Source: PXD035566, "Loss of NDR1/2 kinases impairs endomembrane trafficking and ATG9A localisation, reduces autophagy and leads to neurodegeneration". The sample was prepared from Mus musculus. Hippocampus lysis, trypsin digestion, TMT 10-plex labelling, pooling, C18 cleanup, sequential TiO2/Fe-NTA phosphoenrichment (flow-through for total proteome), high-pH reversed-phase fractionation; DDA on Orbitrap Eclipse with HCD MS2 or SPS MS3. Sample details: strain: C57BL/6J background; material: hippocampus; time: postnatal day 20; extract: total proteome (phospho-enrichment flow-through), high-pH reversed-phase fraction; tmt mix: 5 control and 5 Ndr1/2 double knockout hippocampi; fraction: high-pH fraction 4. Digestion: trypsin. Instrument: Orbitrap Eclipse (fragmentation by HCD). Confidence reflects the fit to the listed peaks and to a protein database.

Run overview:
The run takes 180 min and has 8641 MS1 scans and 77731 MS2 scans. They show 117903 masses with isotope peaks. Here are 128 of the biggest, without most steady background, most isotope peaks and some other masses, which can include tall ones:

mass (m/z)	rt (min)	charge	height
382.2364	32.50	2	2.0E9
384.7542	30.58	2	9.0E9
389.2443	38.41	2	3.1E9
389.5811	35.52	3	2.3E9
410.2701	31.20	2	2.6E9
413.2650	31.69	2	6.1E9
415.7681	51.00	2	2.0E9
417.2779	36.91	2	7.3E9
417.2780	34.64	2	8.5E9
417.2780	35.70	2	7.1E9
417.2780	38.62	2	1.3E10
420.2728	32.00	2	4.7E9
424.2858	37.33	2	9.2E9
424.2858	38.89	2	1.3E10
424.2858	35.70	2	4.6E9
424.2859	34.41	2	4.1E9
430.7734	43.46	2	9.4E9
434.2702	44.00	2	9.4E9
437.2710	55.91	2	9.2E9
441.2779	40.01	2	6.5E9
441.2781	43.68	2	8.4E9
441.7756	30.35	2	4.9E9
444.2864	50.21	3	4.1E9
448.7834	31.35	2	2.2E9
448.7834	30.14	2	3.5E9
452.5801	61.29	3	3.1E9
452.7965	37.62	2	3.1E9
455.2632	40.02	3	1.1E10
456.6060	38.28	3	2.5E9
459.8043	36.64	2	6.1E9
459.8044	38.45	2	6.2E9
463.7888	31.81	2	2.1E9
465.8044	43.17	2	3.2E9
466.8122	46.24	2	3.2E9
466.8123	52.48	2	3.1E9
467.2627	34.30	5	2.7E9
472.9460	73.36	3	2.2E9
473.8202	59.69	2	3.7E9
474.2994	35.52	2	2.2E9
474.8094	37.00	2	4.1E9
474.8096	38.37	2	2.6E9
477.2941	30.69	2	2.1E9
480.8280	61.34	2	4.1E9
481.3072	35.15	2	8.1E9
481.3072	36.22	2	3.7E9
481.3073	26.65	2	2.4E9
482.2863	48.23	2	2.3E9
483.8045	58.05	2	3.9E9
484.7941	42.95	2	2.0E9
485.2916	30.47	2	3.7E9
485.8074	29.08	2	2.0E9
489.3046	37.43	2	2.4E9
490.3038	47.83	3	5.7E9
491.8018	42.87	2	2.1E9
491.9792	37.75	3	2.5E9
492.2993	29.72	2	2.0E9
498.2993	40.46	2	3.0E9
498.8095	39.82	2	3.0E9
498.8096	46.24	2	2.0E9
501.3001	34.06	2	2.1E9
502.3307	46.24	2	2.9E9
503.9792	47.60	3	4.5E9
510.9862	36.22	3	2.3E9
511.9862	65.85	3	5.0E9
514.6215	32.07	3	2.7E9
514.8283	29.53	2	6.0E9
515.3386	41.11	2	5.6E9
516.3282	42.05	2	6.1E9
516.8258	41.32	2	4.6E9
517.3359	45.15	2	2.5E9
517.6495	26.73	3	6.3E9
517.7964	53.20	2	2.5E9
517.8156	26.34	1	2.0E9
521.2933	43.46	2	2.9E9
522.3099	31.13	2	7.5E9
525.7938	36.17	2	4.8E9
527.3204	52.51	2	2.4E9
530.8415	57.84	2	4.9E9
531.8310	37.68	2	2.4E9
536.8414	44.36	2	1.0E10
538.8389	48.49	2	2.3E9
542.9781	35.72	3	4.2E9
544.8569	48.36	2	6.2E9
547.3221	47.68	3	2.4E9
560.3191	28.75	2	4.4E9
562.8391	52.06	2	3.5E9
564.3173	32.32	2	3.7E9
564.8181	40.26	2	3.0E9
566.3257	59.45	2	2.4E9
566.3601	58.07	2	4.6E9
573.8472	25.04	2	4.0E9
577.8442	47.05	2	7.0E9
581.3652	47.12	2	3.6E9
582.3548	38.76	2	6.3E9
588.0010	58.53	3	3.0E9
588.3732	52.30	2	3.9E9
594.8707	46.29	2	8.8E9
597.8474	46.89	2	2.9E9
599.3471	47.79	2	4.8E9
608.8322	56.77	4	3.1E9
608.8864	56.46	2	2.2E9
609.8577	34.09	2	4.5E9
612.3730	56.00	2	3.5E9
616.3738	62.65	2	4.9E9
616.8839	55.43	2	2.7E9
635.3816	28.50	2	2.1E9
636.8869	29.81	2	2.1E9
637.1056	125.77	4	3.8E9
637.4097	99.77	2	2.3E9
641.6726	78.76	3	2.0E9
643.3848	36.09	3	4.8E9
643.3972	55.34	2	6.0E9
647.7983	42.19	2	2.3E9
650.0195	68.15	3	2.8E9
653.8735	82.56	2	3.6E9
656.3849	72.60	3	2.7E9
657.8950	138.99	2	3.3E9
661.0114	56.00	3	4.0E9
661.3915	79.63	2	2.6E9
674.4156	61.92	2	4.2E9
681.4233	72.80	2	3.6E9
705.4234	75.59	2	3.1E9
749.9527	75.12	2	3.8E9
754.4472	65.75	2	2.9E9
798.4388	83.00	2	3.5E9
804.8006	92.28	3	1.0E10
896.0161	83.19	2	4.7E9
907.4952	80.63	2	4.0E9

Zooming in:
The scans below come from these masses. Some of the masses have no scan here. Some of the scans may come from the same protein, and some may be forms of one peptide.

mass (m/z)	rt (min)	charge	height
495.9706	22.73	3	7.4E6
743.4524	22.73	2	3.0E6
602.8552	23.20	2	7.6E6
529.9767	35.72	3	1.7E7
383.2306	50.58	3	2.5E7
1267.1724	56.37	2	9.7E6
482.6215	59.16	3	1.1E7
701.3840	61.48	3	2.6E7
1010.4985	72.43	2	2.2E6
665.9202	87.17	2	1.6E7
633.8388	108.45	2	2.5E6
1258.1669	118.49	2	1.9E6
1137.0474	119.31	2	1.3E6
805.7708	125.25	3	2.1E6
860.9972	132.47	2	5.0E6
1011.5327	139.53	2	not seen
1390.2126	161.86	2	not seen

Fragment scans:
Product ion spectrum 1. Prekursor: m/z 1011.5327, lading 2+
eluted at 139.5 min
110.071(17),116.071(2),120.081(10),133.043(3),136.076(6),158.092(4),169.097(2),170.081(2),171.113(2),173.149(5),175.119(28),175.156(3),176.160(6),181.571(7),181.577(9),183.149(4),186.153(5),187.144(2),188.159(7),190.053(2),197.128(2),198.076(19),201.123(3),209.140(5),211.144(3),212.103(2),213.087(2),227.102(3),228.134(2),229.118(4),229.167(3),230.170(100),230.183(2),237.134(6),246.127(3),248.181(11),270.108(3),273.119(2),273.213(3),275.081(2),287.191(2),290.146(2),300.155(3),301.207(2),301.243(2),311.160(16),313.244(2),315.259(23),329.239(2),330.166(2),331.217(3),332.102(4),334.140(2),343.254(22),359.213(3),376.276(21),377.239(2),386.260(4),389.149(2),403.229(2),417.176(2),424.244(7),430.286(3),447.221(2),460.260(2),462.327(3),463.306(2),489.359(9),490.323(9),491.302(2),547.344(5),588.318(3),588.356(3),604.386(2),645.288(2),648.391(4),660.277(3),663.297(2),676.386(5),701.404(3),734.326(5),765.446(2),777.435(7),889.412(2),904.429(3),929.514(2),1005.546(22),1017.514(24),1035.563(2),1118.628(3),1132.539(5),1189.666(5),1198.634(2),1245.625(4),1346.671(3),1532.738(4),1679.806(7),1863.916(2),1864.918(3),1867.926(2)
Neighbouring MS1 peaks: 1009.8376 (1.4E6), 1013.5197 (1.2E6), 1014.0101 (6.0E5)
Match: [TMT6plex]-IFGETIDIAVGNC[Carbamidomethyl]LDR
Reliability: secure, 99%
Close rivals: none
Protein: tRNA N6-adenosine threonylcarbamoyltransferase (Osgep, Q8BWU5)
Annotated peaks: 175.119 is y1, 290.146 is y2, 403.229 is y3, 734.326 is y6, 904.429 is y8, 1017.514 is y9, 1132.539 is y10, 1245.625 is y11, 1346.671 is y12, 1532.738 is y14, 1679.806 is y15, 343.254 is b1, 490.323 is b2, 547.344 is b3, 676.386 is b4, 777.435 is b5, 1005.546 is b7, 1118.628 is b8, 1189.666 is b9, 158.092 is y1-NH3, 273.119 is y2-NH3, 660.277 is y5-NH3, 315.259 is a1, 462.327 is a2, 648.391 is a4, 228.134 is int. AVG, 300.155 is int. DIA, 330.166 is int. TID, 332.102 is int. GNC[Carbamidomethyl], 334.140 is int. FGE, 389.149 is int. C[Carbamidomethyl]LD, 120.081 is imm. F, 133.043 is imm. C(cam), 230.170 is whole tag

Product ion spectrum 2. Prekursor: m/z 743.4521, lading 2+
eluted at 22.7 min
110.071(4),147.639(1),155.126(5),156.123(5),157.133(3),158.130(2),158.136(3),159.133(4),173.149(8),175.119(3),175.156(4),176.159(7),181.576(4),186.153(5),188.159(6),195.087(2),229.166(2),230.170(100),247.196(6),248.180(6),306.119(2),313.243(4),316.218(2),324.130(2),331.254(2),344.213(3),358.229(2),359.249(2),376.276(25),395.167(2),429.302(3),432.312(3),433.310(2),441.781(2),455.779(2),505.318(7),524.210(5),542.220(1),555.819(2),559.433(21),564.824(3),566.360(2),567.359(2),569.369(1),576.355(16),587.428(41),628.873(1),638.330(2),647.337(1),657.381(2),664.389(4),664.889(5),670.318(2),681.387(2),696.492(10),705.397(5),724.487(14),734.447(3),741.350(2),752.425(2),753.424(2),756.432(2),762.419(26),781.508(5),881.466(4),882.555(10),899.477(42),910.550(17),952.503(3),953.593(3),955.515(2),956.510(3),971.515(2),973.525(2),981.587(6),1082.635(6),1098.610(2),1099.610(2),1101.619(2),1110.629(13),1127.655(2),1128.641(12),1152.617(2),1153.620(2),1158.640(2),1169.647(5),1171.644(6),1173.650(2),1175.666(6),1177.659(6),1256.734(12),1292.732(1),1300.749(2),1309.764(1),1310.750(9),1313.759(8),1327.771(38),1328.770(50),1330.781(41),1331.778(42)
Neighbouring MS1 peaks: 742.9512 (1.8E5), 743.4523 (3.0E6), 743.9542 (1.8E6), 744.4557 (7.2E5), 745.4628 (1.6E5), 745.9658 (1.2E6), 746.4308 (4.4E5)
Match: [TMT6plex]-K[TMT6plex]HGEAEK[TMT6plex]
Reliability: secure, 99%
Close rivals: none
Protein: Zinc finger CCCH domain-containing protein 15 (Zc3h15, Q3TIV5)
Annotated peaks: 376.276 is y1, 505.318 is y2, 576.355 is y3, 705.397 is y4, 762.419 is y5, 899.477 is y6, 587.428 is b1, 724.487 is b2, 781.508 is b3, 910.550 is b4, 455.779 is b4^2, 981.587 is b5, 1110.629 is b6, 555.819 is b6^2, 359.249 is y1-NH3, 881.466 is y6-H2O, 559.433 is a1, 696.492 is a2, 882.555 is a4, 953.593 is a5, 1082.635 is a6, 734.447 is parent-H2O^2, 306.119 is int. HGE-H2O, 324.130 is int. HGE, 395.167 is int. HGEA, 110.071 is imm. H, 230.170 is whole tag

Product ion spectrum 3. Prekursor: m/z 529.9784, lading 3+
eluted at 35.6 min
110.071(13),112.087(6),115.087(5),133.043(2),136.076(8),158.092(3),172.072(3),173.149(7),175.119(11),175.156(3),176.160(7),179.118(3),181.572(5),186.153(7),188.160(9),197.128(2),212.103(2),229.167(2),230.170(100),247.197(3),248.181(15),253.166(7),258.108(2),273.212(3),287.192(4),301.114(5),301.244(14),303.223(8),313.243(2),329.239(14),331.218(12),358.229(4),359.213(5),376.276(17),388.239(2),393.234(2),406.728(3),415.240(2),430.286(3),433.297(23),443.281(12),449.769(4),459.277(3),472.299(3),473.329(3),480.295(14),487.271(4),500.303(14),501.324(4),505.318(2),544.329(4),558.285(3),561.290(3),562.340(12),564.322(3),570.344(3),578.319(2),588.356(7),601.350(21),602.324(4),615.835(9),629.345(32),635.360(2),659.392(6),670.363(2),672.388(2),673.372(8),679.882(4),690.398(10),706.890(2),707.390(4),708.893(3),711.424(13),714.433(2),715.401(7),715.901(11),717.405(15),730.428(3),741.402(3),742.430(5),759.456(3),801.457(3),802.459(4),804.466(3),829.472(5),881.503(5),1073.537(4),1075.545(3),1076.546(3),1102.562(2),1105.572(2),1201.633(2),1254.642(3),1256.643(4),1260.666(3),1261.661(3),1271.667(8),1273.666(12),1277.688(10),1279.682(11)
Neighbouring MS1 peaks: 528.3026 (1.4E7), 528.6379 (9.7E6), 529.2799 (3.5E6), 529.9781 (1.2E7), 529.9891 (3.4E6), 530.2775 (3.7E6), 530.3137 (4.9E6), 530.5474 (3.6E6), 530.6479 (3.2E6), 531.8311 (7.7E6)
Match: [TMT6plex]-VNGELRQEGK[TMT6plex]
Reliability: secure, 99%
Close rivals: none
Protein: Oxaloacetate tautomerase FAHD1, mitochondrial (Fahd1, Q8R0F8)
Annotated peaks: 376.276 is y1, 433.297 is y2, 562.340 is y3, 690.398 is y4, 480.295 is y6^2, 329.239 is b1, 443.281 is b2, 500.303 is b3, 629.345 is b4, 742.430 is b5, 449.769 is b6^2, 578.319 is b8^2, 544.329 is y3-H2O, 672.388 is y4-H2O, 673.372 is y4-NH3, 829.472 is y5-NH3, 415.240 is y5-NH3^2, 564.322 is y8-H2O^2, 881.503 is b6-NH3, 301.244 is a1, 601.350 is a4, 714.433 is a5, 301.114 is int. NGE, 112.087 is imm. R-NH3, 230.170 is whole tag
Probably co-isolated: [TMT6plex]-TVASAATANEIRR, 3+, precursor 530.30. Ions: 175.119 is y1, 331.218 is y2, 430.286 is b2, 501.324 is b3, 588.356 is b4, 659.392 is b5, 730.428 is b6

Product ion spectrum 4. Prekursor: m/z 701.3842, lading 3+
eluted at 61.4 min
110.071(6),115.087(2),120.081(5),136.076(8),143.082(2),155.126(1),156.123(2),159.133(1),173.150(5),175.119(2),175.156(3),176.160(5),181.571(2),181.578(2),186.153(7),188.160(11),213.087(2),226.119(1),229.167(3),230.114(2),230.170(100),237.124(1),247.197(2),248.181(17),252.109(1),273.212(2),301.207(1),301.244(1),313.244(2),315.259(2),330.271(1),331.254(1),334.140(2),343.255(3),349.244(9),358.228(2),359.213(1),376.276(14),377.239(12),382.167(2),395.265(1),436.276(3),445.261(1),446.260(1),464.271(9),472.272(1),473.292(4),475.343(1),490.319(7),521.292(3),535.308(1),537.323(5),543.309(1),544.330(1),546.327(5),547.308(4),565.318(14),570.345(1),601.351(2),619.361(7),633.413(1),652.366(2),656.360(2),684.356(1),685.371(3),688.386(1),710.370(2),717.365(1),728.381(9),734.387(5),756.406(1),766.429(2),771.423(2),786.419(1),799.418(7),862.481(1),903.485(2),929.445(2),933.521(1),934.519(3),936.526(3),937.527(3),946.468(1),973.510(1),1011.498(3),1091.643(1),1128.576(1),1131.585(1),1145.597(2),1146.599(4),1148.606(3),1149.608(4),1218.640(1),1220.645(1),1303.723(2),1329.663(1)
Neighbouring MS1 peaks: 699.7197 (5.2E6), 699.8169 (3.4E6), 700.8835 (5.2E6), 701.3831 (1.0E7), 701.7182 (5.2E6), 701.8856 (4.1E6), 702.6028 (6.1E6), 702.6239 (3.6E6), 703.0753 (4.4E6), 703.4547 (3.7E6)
Match: [TMT6plex]-FSTYAPDK[TMT6plex]DENK[TMT6plex]
Reliability: secure, 99%
Close rivals: none
Protein: Zinc finger CCCH domain-containing protein 15 (Zc3h15, Q3TIV5)
Annotated peaks: 376.276 is y1, 490.319 is y2, 619.361 is y3, 734.387 is y4, 1091.643 is y5, 546.327 is y5^2, 1303.723 is y7, 652.366 is y7^2, 377.239 is b1, 464.271 is b2, 565.318 is b3, 728.381 is b4, 799.418 is b5, 1011.498 is b7, 473.292 is y2-NH3, 601.351 is y3-H2O, 717.365 is y4-NH3, 446.260 is b2-H2O, 547.308 is b3-H2O, 710.370 is b4-H2O, 349.244 is a1, 436.276 is a2, 537.323 is a3, 771.423 is a5, 570.345 is int. PDK[TMT6plex], 685.371 is int. PDK[TMT6plex]D, 120.081 is imm. F, 136.076 is imm. Y, 230.170 is whole tag

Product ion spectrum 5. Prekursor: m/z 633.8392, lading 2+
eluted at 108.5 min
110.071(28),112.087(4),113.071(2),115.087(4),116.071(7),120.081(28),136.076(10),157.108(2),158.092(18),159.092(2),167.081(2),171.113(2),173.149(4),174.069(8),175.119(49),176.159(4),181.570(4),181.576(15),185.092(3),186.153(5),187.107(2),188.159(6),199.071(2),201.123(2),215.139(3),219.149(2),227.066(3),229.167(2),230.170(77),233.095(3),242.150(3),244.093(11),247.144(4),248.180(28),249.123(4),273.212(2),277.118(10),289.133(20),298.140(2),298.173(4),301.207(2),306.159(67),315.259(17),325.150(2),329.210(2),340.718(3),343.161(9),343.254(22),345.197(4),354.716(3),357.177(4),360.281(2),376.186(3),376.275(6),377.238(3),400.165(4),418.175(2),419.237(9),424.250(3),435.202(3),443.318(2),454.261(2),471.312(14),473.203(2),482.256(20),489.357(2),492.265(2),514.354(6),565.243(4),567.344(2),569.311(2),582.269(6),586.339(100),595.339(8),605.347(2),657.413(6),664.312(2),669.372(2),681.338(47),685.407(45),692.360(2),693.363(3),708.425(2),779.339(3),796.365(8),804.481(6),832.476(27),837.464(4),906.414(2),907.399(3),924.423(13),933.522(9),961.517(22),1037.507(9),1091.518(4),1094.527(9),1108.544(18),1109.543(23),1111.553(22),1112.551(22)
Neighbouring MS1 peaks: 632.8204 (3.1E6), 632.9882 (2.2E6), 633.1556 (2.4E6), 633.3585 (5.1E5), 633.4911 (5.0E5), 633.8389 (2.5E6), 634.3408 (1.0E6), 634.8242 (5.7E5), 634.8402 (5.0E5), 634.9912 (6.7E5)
Match: [TMT6plex]-LQDVFEMR
Reliability: secure, 99%
Close rivals: none
Protein: Bromodomain-containing protein 4 (Brd4, Q9ESU6) (or a close relative)
Annotated peaks: 175.119 is y1, 306.159 is y2, 435.202 is y3, 582.269 is y4, 681.338 is y5, 796.365 is y6, 924.423 is y7, 343.254 is b1, 471.312 is b2, 586.339 is b3, 685.407 is b4, 832.476 is b5, 961.517 is b6, 157.108 is y1-H2O, 158.092 is y1-NH3, 289.133 is y2-NH3, 418.175 is y3-NH3, 565.243 is y4-NH3, 664.312 is y5-NH3, 779.339 is y6-NH3, 906.414 is y7-H2O, 907.399 is y7-NH3, 569.311 is b3-NH3, 315.259 is a1, 443.318 is a2, 657.413 is a4, 804.481 is a5, 933.522 is a6, 219.149 is int. VF-CO, 244.093 is int. QD, 247.144 is int. VF, 249.123 is int. FE-CO, 277.118 is int. FE, 343.161 is int. QDV, 376.186 is int. VFE, 112.087 is imm. R-NH3, 120.081 is imm. F, 230.170 is whole tag

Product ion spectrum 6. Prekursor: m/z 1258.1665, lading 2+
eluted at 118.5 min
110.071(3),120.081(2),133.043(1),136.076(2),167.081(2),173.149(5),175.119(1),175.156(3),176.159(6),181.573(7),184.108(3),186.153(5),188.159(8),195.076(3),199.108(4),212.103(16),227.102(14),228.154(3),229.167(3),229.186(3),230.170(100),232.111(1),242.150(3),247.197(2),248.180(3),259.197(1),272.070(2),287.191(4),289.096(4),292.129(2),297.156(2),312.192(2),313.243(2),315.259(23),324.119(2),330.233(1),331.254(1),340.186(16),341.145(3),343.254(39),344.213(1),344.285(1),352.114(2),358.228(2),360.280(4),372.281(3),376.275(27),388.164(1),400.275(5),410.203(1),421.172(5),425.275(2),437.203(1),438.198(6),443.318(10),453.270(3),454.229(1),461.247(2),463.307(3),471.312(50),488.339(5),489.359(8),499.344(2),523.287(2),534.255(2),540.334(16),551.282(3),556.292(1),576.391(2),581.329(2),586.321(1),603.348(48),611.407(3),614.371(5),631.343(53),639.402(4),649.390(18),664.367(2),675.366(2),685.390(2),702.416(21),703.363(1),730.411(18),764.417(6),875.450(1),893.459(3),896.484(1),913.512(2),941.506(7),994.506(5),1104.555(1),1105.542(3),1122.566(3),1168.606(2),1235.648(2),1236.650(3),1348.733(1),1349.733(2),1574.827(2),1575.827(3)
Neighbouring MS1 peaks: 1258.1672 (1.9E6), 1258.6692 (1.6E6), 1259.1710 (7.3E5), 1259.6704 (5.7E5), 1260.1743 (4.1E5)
Match: [TMT6plex]-LQC[Carbamidomethyl]VPNPELLQTEDC[Carbamidomethyl]LK[TMT6plex]
Reliability: secure, 99%
Close rivals: none
Protein: Protein VAC14 homolog (Vac14, Q80WQ2)
Annotated peaks: 376.275 is y1, 489.359 is y2, 649.390 is y3, 764.417 is y4, 893.459 is y5, 994.506 is y6, 1122.566 is y7, 1235.648 is y8, 1348.733 is y9, 1574.827 is y11, 343.254 is b1, 471.312 is b2, 631.343 is b3, 730.411 is b4, 941.506 is b6, 875.450 is y5-H2O, 1104.555 is y7-H2O, 1105.542 is y7-NH3, 315.259 is a1, 443.318 is a2, 603.348 is a3, 702.416 is a4, 913.512 is a6, 184.108 is int. PN-CO, 199.108 is int. PE-CO, 212.103 is int. PN, 227.102 is int. PE, 242.150 is int. LQ, 289.096 is int. QC[Carbamidomethyl], 340.186 is int. PEL, 341.145 is int. NPE, 388.164 is int. QC[Carbamidomethyl]V, 438.198 is int. PNPE, 453.270 is int. PELL, 454.229 is int. NPEL, 551.282 is int. PNPEL, 581.329 is int. PELLQ, 664.367 is int. PNPELL, 133.043 is imm. C(cam), 230.170 is whole tag, 1236.650 is y8 iso1, 1349.733 is y9 iso1, 1575.827 is y11 iso1

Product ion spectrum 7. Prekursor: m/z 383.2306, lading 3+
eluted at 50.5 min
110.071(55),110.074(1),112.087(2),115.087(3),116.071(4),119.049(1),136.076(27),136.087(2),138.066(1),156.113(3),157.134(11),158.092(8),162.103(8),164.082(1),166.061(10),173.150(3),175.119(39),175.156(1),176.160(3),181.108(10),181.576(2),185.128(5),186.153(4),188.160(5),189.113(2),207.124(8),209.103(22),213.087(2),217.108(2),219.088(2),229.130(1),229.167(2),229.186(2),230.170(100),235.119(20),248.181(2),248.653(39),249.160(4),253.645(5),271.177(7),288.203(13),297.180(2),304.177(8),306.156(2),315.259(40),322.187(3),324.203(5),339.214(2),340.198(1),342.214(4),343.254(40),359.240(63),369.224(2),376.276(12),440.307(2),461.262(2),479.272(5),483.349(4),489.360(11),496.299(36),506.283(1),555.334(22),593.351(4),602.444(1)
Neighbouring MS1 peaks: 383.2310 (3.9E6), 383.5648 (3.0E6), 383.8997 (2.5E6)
Match: [TMT6plex]-IPDPHALR
Reliability: secure, 99%
Close rivals: none
Protein: Oxaloacetate tautomerase FAHD1, mitochondrial (Fahd1, Q8R0F8)
Annotated peaks: 175.119 is y1, 288.203 is y2, 359.240 is y3, 496.299 is y4, 248.653 is y4^2, 593.351 is y5, 297.180 is y5^2, 343.254 is b1, 440.307 is b2, 555.334 is b3, 158.092 is y1-NH3, 271.177 is y2-NH3, 342.214 is y3-NH3, 479.272 is y4-NH3, 315.259 is a1, 157.134 is int. AL-CO, 181.108 is int. HA-CO, 185.128 is int. AL, 207.124 is int. PH-CO, 209.103 is int. HA, 213.087 is int. PD, 235.119 is int. PH, 306.156 is int. PHA, 322.187 is int. HAL, 110.071 is imm. H, 112.087 is imm. R-NH3, 230.170 is whole tag

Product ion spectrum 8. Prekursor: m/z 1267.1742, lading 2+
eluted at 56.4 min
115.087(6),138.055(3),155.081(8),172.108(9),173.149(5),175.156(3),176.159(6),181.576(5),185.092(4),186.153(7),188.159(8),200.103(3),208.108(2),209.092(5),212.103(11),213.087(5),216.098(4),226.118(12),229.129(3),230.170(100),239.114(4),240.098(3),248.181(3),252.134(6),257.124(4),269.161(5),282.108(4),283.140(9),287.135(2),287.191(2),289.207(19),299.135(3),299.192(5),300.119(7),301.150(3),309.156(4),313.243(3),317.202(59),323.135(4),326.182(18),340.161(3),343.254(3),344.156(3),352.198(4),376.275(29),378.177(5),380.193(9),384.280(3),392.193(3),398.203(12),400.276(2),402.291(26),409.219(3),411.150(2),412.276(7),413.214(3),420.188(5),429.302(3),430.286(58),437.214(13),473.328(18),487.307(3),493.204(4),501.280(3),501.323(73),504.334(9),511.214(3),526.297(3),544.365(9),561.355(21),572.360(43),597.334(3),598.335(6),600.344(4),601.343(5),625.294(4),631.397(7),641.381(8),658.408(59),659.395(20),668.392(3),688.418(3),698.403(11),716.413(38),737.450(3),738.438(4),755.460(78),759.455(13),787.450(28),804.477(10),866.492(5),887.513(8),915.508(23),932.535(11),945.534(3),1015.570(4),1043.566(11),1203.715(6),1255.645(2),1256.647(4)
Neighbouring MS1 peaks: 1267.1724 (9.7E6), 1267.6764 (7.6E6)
Match: [TMT6plex]-SLAASGAQQPDSPGGPQPPGQK[TMT6plex]
Reliability: secure, 99%
Close rivals: none
Protein: Intracellular hyaluronan-binding protein 4 (Habp4, Q9JKS5)
Annotated peaks: 376.275 is y1, 504.334 is y2, 561.355 is y3, 658.408 is y4, 755.460 is y5, 317.202 is b1, 430.286 is b2, 501.323 is b3, 572.360 is b4, 659.395 is b5, 716.413 is b6, 787.450 is b7, 915.508 is b8, 1043.566 is b9, 1255.645 is b11, 487.307 is y2-NH3, 738.438 is y5-NH3, 866.492 is y6-NH3, 412.276 is b2-H2O, 641.381 is b5-H2O, 698.403 is b6-H2O, 289.207 is a1, 402.291 is a2, 473.328 is a3, 544.365 is a4, 631.397 is a5, 688.418 is a6, 759.455 is a7, 887.513 is a8, 1015.570 is a9, 155.081 is int. PG, 172.108 is int. AQ-CO, 185.092 is int. SP, 200.103 is int. AQ, 212.103 is int. PGG, 213.087 is int. PD, 216.098 is int. ASG, 226.118 is int. QP, 229.129 is int. QQ-CO, 252.134 is int. PPG, 257.124 is int. QQ, 282.108 is int. PDS-H2O, 283.140 is int. GPQ, 287.135 is int. AASG, 299.135 is int. SPGG, 300.119 is int. PDS, 309.156 is int. PGGP, 340.161 is int. GGPQ, 344.156 is int. SGAQ, 380.193 is int. GPQP, 437.214 is int. PGGPQ, 511.214 is int. PDSPGG, 230.170 is whole tag

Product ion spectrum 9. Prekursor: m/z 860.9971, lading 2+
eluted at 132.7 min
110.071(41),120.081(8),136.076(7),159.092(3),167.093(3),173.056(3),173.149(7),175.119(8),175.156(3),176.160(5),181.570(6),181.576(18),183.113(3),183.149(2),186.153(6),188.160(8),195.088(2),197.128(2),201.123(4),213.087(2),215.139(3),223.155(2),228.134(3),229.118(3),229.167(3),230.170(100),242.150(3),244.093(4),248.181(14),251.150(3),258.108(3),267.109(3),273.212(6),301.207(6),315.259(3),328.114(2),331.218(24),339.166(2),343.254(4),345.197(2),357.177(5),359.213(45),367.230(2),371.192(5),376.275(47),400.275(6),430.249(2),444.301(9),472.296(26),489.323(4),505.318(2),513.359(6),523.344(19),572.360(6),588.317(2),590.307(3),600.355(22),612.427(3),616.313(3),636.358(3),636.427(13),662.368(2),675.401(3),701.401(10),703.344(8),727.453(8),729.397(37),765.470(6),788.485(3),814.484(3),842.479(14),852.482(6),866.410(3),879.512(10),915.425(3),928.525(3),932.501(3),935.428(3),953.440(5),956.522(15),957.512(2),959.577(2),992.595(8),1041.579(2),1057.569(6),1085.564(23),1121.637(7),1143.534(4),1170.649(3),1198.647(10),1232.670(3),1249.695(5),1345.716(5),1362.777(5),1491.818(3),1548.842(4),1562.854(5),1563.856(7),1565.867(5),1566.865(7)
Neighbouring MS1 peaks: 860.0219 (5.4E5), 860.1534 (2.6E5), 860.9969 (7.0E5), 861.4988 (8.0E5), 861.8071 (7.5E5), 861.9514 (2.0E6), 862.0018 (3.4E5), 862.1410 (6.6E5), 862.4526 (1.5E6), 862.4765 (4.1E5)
Match: [TMT6plex]-ELQELNELFK[TMT6plex]
Reliability: secure, 99%
Close rivals: none
Protein: Zinc finger CCCH domain-containing protein 15 (Zc3h15, Q3TIV5)
Annotated peaks: 376.275 is y1, 523.344 is y2, 636.427 is y3, 765.470 is y4, 879.512 is y5, 992.595 is y6, 1121.637 is y7, 1249.695 is y8, 1362.777 is y9, 359.213 is b1, 472.296 is b2, 600.355 is b3, 729.397 is b4, 842.479 is b5, 956.522 is b6, 1085.564 is b7, 1198.647 is b8, 1345.716 is b9, 1232.670 is y8-NH3, 331.218 is a1, 444.301 is a2, 572.360 is a3, 701.401 is a4, 814.484 is a5, 928.525 is a6, 1057.569 is a7, 1170.649 is a8, 852.482 is parent-NH3^2, 228.134 is int. LN, 242.150 is int. LQ, 244.093 is int. NE, 258.108 is int. QE, 339.166 is int. ELN-H2O, 357.177 is int. ELN, 371.192 is int. LQE, 120.081 is imm. F, 230.170 is whole tag

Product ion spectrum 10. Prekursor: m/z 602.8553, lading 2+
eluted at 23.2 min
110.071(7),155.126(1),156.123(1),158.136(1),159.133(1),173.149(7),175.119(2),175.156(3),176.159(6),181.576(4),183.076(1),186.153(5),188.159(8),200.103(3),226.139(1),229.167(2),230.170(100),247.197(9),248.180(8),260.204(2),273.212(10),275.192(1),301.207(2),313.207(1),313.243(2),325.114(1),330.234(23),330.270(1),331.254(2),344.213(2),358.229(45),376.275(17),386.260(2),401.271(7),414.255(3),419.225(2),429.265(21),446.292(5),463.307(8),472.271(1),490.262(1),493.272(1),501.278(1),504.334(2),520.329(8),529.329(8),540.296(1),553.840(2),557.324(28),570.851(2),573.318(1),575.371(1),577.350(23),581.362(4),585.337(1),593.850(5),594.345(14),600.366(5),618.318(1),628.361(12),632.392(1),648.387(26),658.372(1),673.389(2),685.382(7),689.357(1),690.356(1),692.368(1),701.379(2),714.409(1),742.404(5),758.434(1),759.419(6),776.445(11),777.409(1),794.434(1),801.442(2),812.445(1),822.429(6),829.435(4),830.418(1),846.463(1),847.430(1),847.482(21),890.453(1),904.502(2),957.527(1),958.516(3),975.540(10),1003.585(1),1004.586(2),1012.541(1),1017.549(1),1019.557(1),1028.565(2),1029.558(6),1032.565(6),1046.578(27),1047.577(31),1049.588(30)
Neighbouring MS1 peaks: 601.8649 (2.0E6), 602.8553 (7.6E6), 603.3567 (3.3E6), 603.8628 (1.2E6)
Match: [TMT6plex]-QAQAGGSK[TMT6plex]
Reliability: secure, 99%
Close rivals: none
Protein: Zinc finger CCCH domain-containing protein 15 (Zc3h15, Q3TIV5)
Annotated peaks: 376.275 is y1, 463.307 is y2, 520.329 is y3, 577.350 is y4, 648.387 is y5, 776.445 is y6, 847.482 is y7, 358.229 is b1, 429.265 is b2, 557.324 is b3, 628.361 is b4, 685.382 is b5, 742.404 is b6, 829.435 is b7, 758.434 is y6-H2O, 759.419 is y6-NH3, 540.296 is b3-NH3, 330.234 is a1, 401.271 is a2, 529.329 is a3, 600.366 is a4, 714.409 is a6, 801.442 is a7, 593.850 is parent-H2O^2, 594.345 is parent-NH3^2, 200.103 is int. AQ, 230.170 is whole tag

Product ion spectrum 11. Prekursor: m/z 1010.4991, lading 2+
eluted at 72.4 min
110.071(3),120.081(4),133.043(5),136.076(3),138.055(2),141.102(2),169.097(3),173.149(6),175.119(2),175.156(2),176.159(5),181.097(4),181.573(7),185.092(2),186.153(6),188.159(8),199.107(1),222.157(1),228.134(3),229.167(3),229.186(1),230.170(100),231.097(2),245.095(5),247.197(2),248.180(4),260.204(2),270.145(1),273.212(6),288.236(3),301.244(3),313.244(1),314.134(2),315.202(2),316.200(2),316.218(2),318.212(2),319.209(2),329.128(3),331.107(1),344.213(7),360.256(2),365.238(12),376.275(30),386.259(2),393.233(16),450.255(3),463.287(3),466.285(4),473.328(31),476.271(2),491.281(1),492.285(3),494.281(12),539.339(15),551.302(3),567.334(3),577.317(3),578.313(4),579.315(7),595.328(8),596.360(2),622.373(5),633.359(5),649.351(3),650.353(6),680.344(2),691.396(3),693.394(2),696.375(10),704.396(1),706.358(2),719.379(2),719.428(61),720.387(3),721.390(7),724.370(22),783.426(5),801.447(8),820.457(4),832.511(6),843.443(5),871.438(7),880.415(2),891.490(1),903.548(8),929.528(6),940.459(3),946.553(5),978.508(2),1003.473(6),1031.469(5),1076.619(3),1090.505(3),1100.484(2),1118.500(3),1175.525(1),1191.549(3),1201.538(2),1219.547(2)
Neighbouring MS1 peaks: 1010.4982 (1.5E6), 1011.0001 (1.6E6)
Match: [TMT6plex]-YTTEFC[Carbamidomethyl]STPAC[Carbamidomethyl]PK[TMT6plex]
Reliability: secure, 99%
Close rivals: none
Protein: Tissue-type plasminogen activator (Plat, P11214)
Annotated peaks: 376.275 is y1, 473.328 is y2, 633.359 is y3, 704.396 is y4, 801.447 is y5, 393.233 is b1, 494.281 is b2, 595.328 is b3, 724.370 is b4, 871.438 is b5, 1031.469 is b6, 1118.500 is b7, 1219.547 is b8, 476.271 is b2-H2O, 577.317 is b3-H2O, 706.358 is b4-H2O, 1100.484 is b7-H2O, 1201.538 is b8-H2O, 365.238 is a1, 466.285 is a2, 567.334 is a3, 696.375 is a4, 843.443 is a5, 1003.473 is a6, 1090.505 is a7, 1191.549 is a8, 270.145 is int. TPA, 329.128 is int. PAC[Carbamidomethyl], 120.081 is imm. F, 133.043 is imm. C(cam), 136.076 is imm. Y, 230.170 is whole tag

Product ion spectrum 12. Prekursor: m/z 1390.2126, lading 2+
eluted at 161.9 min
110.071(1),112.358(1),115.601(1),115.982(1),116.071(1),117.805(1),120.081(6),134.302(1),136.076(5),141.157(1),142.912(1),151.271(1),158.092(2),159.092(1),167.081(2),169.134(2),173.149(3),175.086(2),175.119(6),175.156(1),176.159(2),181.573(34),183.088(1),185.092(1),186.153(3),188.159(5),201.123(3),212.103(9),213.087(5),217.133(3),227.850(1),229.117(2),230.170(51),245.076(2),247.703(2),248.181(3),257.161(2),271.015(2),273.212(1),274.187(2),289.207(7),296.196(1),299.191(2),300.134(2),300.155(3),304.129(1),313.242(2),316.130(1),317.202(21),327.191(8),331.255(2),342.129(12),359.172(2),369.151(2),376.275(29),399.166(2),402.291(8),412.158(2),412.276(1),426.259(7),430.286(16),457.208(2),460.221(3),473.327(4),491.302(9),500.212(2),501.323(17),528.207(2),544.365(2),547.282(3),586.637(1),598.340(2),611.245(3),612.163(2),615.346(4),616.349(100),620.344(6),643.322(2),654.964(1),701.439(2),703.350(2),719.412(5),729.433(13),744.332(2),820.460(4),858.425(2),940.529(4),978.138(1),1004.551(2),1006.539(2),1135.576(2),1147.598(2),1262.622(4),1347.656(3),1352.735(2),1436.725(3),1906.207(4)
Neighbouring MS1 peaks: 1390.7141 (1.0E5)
Match: [TMT6plex]-SLADLPNFTPFPDEWTVEDK[TMT6plex]
Reliability: secure, 99%
Close rivals: none
Protein: REST corepressor 1 (Rcor1, Q8CFE3) (or a close relative)
Annotated peaks: 376.275 is y1, 491.302 is y2, 620.344 is y3, 719.412 is y4, 820.460 is y5, 1006.539 is y6, 1135.576 is y7, 1347.656 is y9, 317.202 is b1, 430.286 is b2, 501.323 is b3, 616.349 is b4, 729.433 is b5, 940.529 is b7, 412.276 is b2-H2O, 598.340 is b4-H2O, 289.207 is a1, 402.291 is a2, 473.327 is a3, 701.439 is a5, 185.092 is int. PD-CO, 201.123 is int. TV, 212.103 is int. PN, 213.087 is int. PD, 229.117 is int. DL, 245.076 is int. DE, 300.155 is int. LAD, 316.130 is int. EW, 342.129 is int. PDE, 359.172 is int. PNF, 457.208 is int. PFPD, 460.221 is int. PNFT, 528.207 is int. PDEW, 120.081 is imm. F, 159.092 is imm. W, 230.170 is whole tag

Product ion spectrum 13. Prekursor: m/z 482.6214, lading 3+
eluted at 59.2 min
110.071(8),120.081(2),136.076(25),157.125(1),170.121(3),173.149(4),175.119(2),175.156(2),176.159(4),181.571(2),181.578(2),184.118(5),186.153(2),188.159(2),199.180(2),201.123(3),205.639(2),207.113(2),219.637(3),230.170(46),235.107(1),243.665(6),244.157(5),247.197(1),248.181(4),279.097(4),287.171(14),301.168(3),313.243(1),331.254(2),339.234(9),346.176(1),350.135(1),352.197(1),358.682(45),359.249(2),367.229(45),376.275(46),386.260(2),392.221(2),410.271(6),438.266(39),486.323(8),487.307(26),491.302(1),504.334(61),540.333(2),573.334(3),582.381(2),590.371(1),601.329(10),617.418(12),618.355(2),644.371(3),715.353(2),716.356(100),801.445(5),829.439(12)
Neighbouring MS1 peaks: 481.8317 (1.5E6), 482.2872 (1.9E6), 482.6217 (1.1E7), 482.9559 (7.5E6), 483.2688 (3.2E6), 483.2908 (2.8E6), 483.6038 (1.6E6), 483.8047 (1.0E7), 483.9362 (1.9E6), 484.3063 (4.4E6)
Match: [TMT6plex]-HAYDLIQK[TMT6plex]
Reliability: secure, 99%
Close rivals: none
Protein: Protein VAC14 homolog (Vac14, Q80WQ2)
Annotated peaks: 376.275 is y1, 504.334 is y2, 617.418 is y3, 367.229 is b1, 184.118 is b1^2, 438.266 is b2, 219.637 is b2^2, 601.329 is b3, 301.168 is b3^2, 716.356 is b4, 358.682 is b4^2, 829.439 is b5, 359.249 is y1-NH3, 486.323 is y2-H2O, 487.307 is y2-NH3, 244.157 is y2-NH3^2, 339.234 is a1, 410.271 is a2, 573.334 is a3, 801.445 is a5, 207.113 is int. AY-CO, 235.107 is int. AY, 279.097 is int. YD, 350.135 is int. AYD, 110.071 is imm. H, 136.076 is imm. Y, 230.170 is whole tag

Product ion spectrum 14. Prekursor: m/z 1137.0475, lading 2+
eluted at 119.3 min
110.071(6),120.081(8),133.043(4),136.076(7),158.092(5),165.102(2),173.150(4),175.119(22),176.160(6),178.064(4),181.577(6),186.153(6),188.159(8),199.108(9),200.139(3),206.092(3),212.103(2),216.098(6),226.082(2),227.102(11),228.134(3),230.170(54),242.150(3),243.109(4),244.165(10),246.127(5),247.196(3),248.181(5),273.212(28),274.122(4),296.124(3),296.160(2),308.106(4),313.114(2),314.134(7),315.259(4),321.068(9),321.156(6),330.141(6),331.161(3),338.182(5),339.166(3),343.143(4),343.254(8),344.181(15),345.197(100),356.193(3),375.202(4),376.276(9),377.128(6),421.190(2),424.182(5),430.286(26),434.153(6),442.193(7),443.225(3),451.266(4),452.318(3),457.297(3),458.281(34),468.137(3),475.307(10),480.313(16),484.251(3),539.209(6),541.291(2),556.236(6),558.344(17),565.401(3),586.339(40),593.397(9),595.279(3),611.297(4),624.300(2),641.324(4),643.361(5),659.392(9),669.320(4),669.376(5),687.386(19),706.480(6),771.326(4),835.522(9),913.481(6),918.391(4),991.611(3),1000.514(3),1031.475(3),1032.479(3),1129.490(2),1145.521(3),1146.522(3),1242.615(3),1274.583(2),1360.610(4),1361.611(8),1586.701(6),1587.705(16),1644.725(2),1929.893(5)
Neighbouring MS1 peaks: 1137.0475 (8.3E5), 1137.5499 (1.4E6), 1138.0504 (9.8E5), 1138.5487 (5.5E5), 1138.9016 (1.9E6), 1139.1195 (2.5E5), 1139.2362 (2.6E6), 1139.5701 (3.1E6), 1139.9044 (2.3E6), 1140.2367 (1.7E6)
Match: [TMT6plex]-DLQTPESQNLFC[Carbamidomethyl]C[Carbamidomethyl]LYR
Reliability: secure, 99%
Close rivals: none
Protein: Protein VAC14 homolog (Vac14, Q80WQ2)
Annotated peaks: 175.119 is y1, 338.182 is y2, 451.266 is y3, 611.297 is y4, 771.326 is y5, 918.391 is y6, 1031.475 is y7, 1145.521 is y8, 1360.610 is y10, 1586.701 is y12, 345.197 is b1, 458.281 is b2, 586.339 is b3, 687.386 is b4, 913.481 is b6, 1000.514 is b7, 1242.615 is b9, 158.092 is y1-NH3, 321.156 is y2-NH3, 669.376 is b4-H2O, 430.286 is a2, 558.344 is a3, 659.392 is a4, 199.108 is int. TP, 200.139 is int. NL-CO, 216.098 is int. SQ, 227.102 is int. PE, 228.134 is int. NL, 242.150 is int. LQ, 243.109 is int. QN, 246.127 is int. C[Carbamidomethyl]L-CO, 274.122 is int. C[Carbamidomethyl]L, 296.124 is int. PES-H2O, 308.106 is int. FC[Carbamidomethyl], 314.134 is int. PES, 321.068 is int. C[Carbamidomethyl]C[Carbamidomethyl], 330.141 is int. SQN, 356.193 is int. QNL, 375.202 is int. NLF, 421.190 is int. LFC[Carbamidomethyl], 434.153 is int. C[Carbamidomethyl]C[Carbamidomethyl]L, 442.193 is int. PESQ, 443.225 is int. SQNL, 468.137 is int. FC[Carbamidomethyl]C[Carbamidomethyl], 556.236 is int. PESQN, 669.320 is int. PESQNL, 120.081 is imm. F, 133.043 is imm. C(cam), 136.076 is imm. Y, 230.170 is whole tag, 1032.479 is y7 iso1, 1146.522 is y8 iso1

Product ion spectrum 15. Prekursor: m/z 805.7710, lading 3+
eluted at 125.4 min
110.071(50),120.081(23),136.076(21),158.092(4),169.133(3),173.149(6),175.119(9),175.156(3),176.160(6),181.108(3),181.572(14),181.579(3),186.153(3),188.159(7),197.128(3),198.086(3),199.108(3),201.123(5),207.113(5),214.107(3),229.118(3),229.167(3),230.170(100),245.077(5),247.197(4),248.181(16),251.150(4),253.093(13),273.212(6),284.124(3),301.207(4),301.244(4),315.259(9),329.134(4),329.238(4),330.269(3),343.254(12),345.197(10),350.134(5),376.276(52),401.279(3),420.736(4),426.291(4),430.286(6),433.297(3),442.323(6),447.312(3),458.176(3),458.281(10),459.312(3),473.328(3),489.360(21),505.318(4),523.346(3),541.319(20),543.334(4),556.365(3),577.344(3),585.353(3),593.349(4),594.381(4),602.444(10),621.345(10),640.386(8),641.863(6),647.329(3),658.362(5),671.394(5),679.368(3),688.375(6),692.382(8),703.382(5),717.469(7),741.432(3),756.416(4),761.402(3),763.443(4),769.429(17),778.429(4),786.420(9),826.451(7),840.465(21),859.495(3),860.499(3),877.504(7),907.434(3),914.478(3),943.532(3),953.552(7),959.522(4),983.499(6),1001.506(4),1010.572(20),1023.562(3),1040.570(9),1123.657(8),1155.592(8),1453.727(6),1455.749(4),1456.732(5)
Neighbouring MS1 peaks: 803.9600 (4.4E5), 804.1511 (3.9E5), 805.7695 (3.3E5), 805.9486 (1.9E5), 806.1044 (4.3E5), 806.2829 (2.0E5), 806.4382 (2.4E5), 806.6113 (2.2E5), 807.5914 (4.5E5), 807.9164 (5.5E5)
Match: [TMT6plex]-PVDVEALGLHDYC[Carbamidomethyl]DIIK[TMT6plex]
Reliability: secure, 99%
Close rivals: none
Protein: Bromodomain-containing protein 4 (Brd4, Q9ESU6)
Annotated peaks: 376.276 is y1, 489.360 is y2, 602.444 is y3, 717.469 is y4, 877.504 is y5, 1040.570 is y6, 1155.592 is y7, 426.291 is b2, 541.319 is b3, 640.386 is b4, 769.429 is b5, 840.465 is b6, 953.552 is b7, 1010.572 is b8, 1123.657 is b9, 688.375 is b11^2, 907.434 is b14^2, 859.495 is y5-H2O, 679.368 is b11-H2O^2, 741.432 is a5, 110.071 is imm. H, 136.076 is imm. Y, 230.170 is whole tag

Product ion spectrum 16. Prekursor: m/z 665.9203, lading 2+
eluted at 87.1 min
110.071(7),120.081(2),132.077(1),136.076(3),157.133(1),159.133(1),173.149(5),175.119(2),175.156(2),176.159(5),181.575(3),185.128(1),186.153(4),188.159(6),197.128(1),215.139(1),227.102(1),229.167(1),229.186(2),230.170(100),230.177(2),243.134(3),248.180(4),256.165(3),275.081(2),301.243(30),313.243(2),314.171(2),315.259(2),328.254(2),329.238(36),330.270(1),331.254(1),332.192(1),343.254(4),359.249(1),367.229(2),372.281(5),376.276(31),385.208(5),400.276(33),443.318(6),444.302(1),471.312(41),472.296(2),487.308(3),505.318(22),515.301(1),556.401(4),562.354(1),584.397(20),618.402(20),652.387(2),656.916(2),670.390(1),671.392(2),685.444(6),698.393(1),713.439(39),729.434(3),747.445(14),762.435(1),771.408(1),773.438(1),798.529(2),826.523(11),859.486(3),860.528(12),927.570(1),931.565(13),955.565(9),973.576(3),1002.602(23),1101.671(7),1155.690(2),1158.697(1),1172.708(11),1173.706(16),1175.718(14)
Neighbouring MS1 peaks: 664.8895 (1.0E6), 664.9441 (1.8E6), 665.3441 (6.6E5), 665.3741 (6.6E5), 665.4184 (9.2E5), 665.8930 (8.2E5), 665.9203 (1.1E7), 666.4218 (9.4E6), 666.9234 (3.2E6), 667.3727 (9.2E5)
Match: [TMT6plex]-VAALEIEK[TMT6plex]
Reliability: secure, 99%
Close rivals: none
Protein: Protein VAC14 homolog (Vac14, Q80WQ2)
Annotated peaks: 376.276 is y1, 505.318 is y2, 618.402 is y3, 747.445 is y4, 860.528 is y5, 931.565 is y6, 1002.602 is y7, 329.238 is b1, 400.276 is b2, 471.312 is b3, 584.397 is b4, 713.439 is b5, 826.523 is b6, 955.565 is b7, 359.249 is y1-NH3, 487.308 is y2-H2O, 729.434 is y4-H2O, 301.243 is a1, 372.281 is a2, 443.318 is a3, 556.401 is a4, 685.444 is a5, 798.529 is a6, 927.570 is a7, 656.916 is parent-H2O^2, 157.133 is int. AL-CO, 185.128 is int. AL, 215.139 is int. LE-CO, 243.134 is int. LE, 256.165 is int. AAL, 314.171 is int. ALE, 385.208 is int. AALE, 230.170 is whole tag

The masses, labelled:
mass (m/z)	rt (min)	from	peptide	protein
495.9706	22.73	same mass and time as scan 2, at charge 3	[TMT6plex]-K[TMT6plex]HGEAEK[TMT6plex]	Zc3h15
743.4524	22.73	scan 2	[TMT6plex]-K[TMT6plex]HGEAEK[TMT6plex]	Zc3h15
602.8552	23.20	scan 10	[TMT6plex]-QAQAGGSK[TMT6plex]	Zc3h15
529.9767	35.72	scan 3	[TMT6plex]-VNGELRQEGK[TMT6plex]	Fahd1
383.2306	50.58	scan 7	[TMT6plex]-IPDPHALR	Fahd1
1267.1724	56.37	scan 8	[TMT6plex]-SLAASGAQQPDSPGGPQPPGQK[TMT6plex]	Habp4
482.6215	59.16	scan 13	[TMT6plex]-HAYDLIQK[TMT6plex]	Vac14
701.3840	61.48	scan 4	[TMT6plex]-FSTYAPDK[TMT6plex]DENK[TMT6plex]	Zc3h15
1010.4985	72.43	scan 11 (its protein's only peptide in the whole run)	[TMT6plex]-YTTEFC[Carbamidomethyl]STPAC[Carbamidomethyl]PK[TMT6plex]	Plat (rests on one peptide)
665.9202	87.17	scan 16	[TMT6plex]-VAALEIEK[TMT6plex]	Vac14
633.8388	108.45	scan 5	[TMT6plex]-LQDVFEMR	Brd4 (or a close relative)
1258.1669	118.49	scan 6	[TMT6plex]-LQC[Carbamidomethyl]VPNPELLQTEDC[Carbamidomethyl]LK[TMT6plex]	Vac14
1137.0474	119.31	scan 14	[TMT6plex]-DLQTPESQNLFC[Carbamidomethyl]C[Carbamidomethyl]LYR	Vac14
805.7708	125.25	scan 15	[TMT6plex]-PVDVEALGLHDYC[Carbamidomethyl]DIIK[TMT6plex]	Brd4
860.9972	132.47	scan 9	[TMT6plex]-ELQELNELFK[TMT6plex]	Zc3h15
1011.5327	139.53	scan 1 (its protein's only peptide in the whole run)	[TMT6plex]-IFGETIDIAVGNC[Carbamidomethyl]LDR	Osgep (rests on one peptide)
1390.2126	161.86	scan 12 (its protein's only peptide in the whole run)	[TMT6plex]-SLADLPNFTPFPDEWTVEDK[TMT6plex]	Rcor1 (or a close relative) (rests on one peptide)

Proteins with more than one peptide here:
- Scans 2, 4, 9 and 10: 4 peptides of Zinc finger CCCH domain-containing protein 15 (Zc3h15, Q3TIV5). These scans cover residues 6-13, 77-86, 165-171 and 355-366 of its 426 residues.
- Scans 3 and 7: 2 peptides of Oxaloacetate tautomerase FAHD1, mitochondrial (Fahd1, Q8R0F8). These scans cover residues 137-144 and 149-158 of its 221 residues.
- Scans 5 and 15: 2 peptides of Bromodomain-containing protein 4 (Brd4, Q9ESU6). These scans cover residues 380-396 and 447-454 of its 1400 residues. 1 of the peptides could also come from a close relative.
- Scans 6, 13, 14 and 16: 4 peptides of Protein VAC14 homolog (Vac14, Q80WQ2). These scans cover residues 28-35, 608-623, 644-651 and 717-733 of its 782 residues.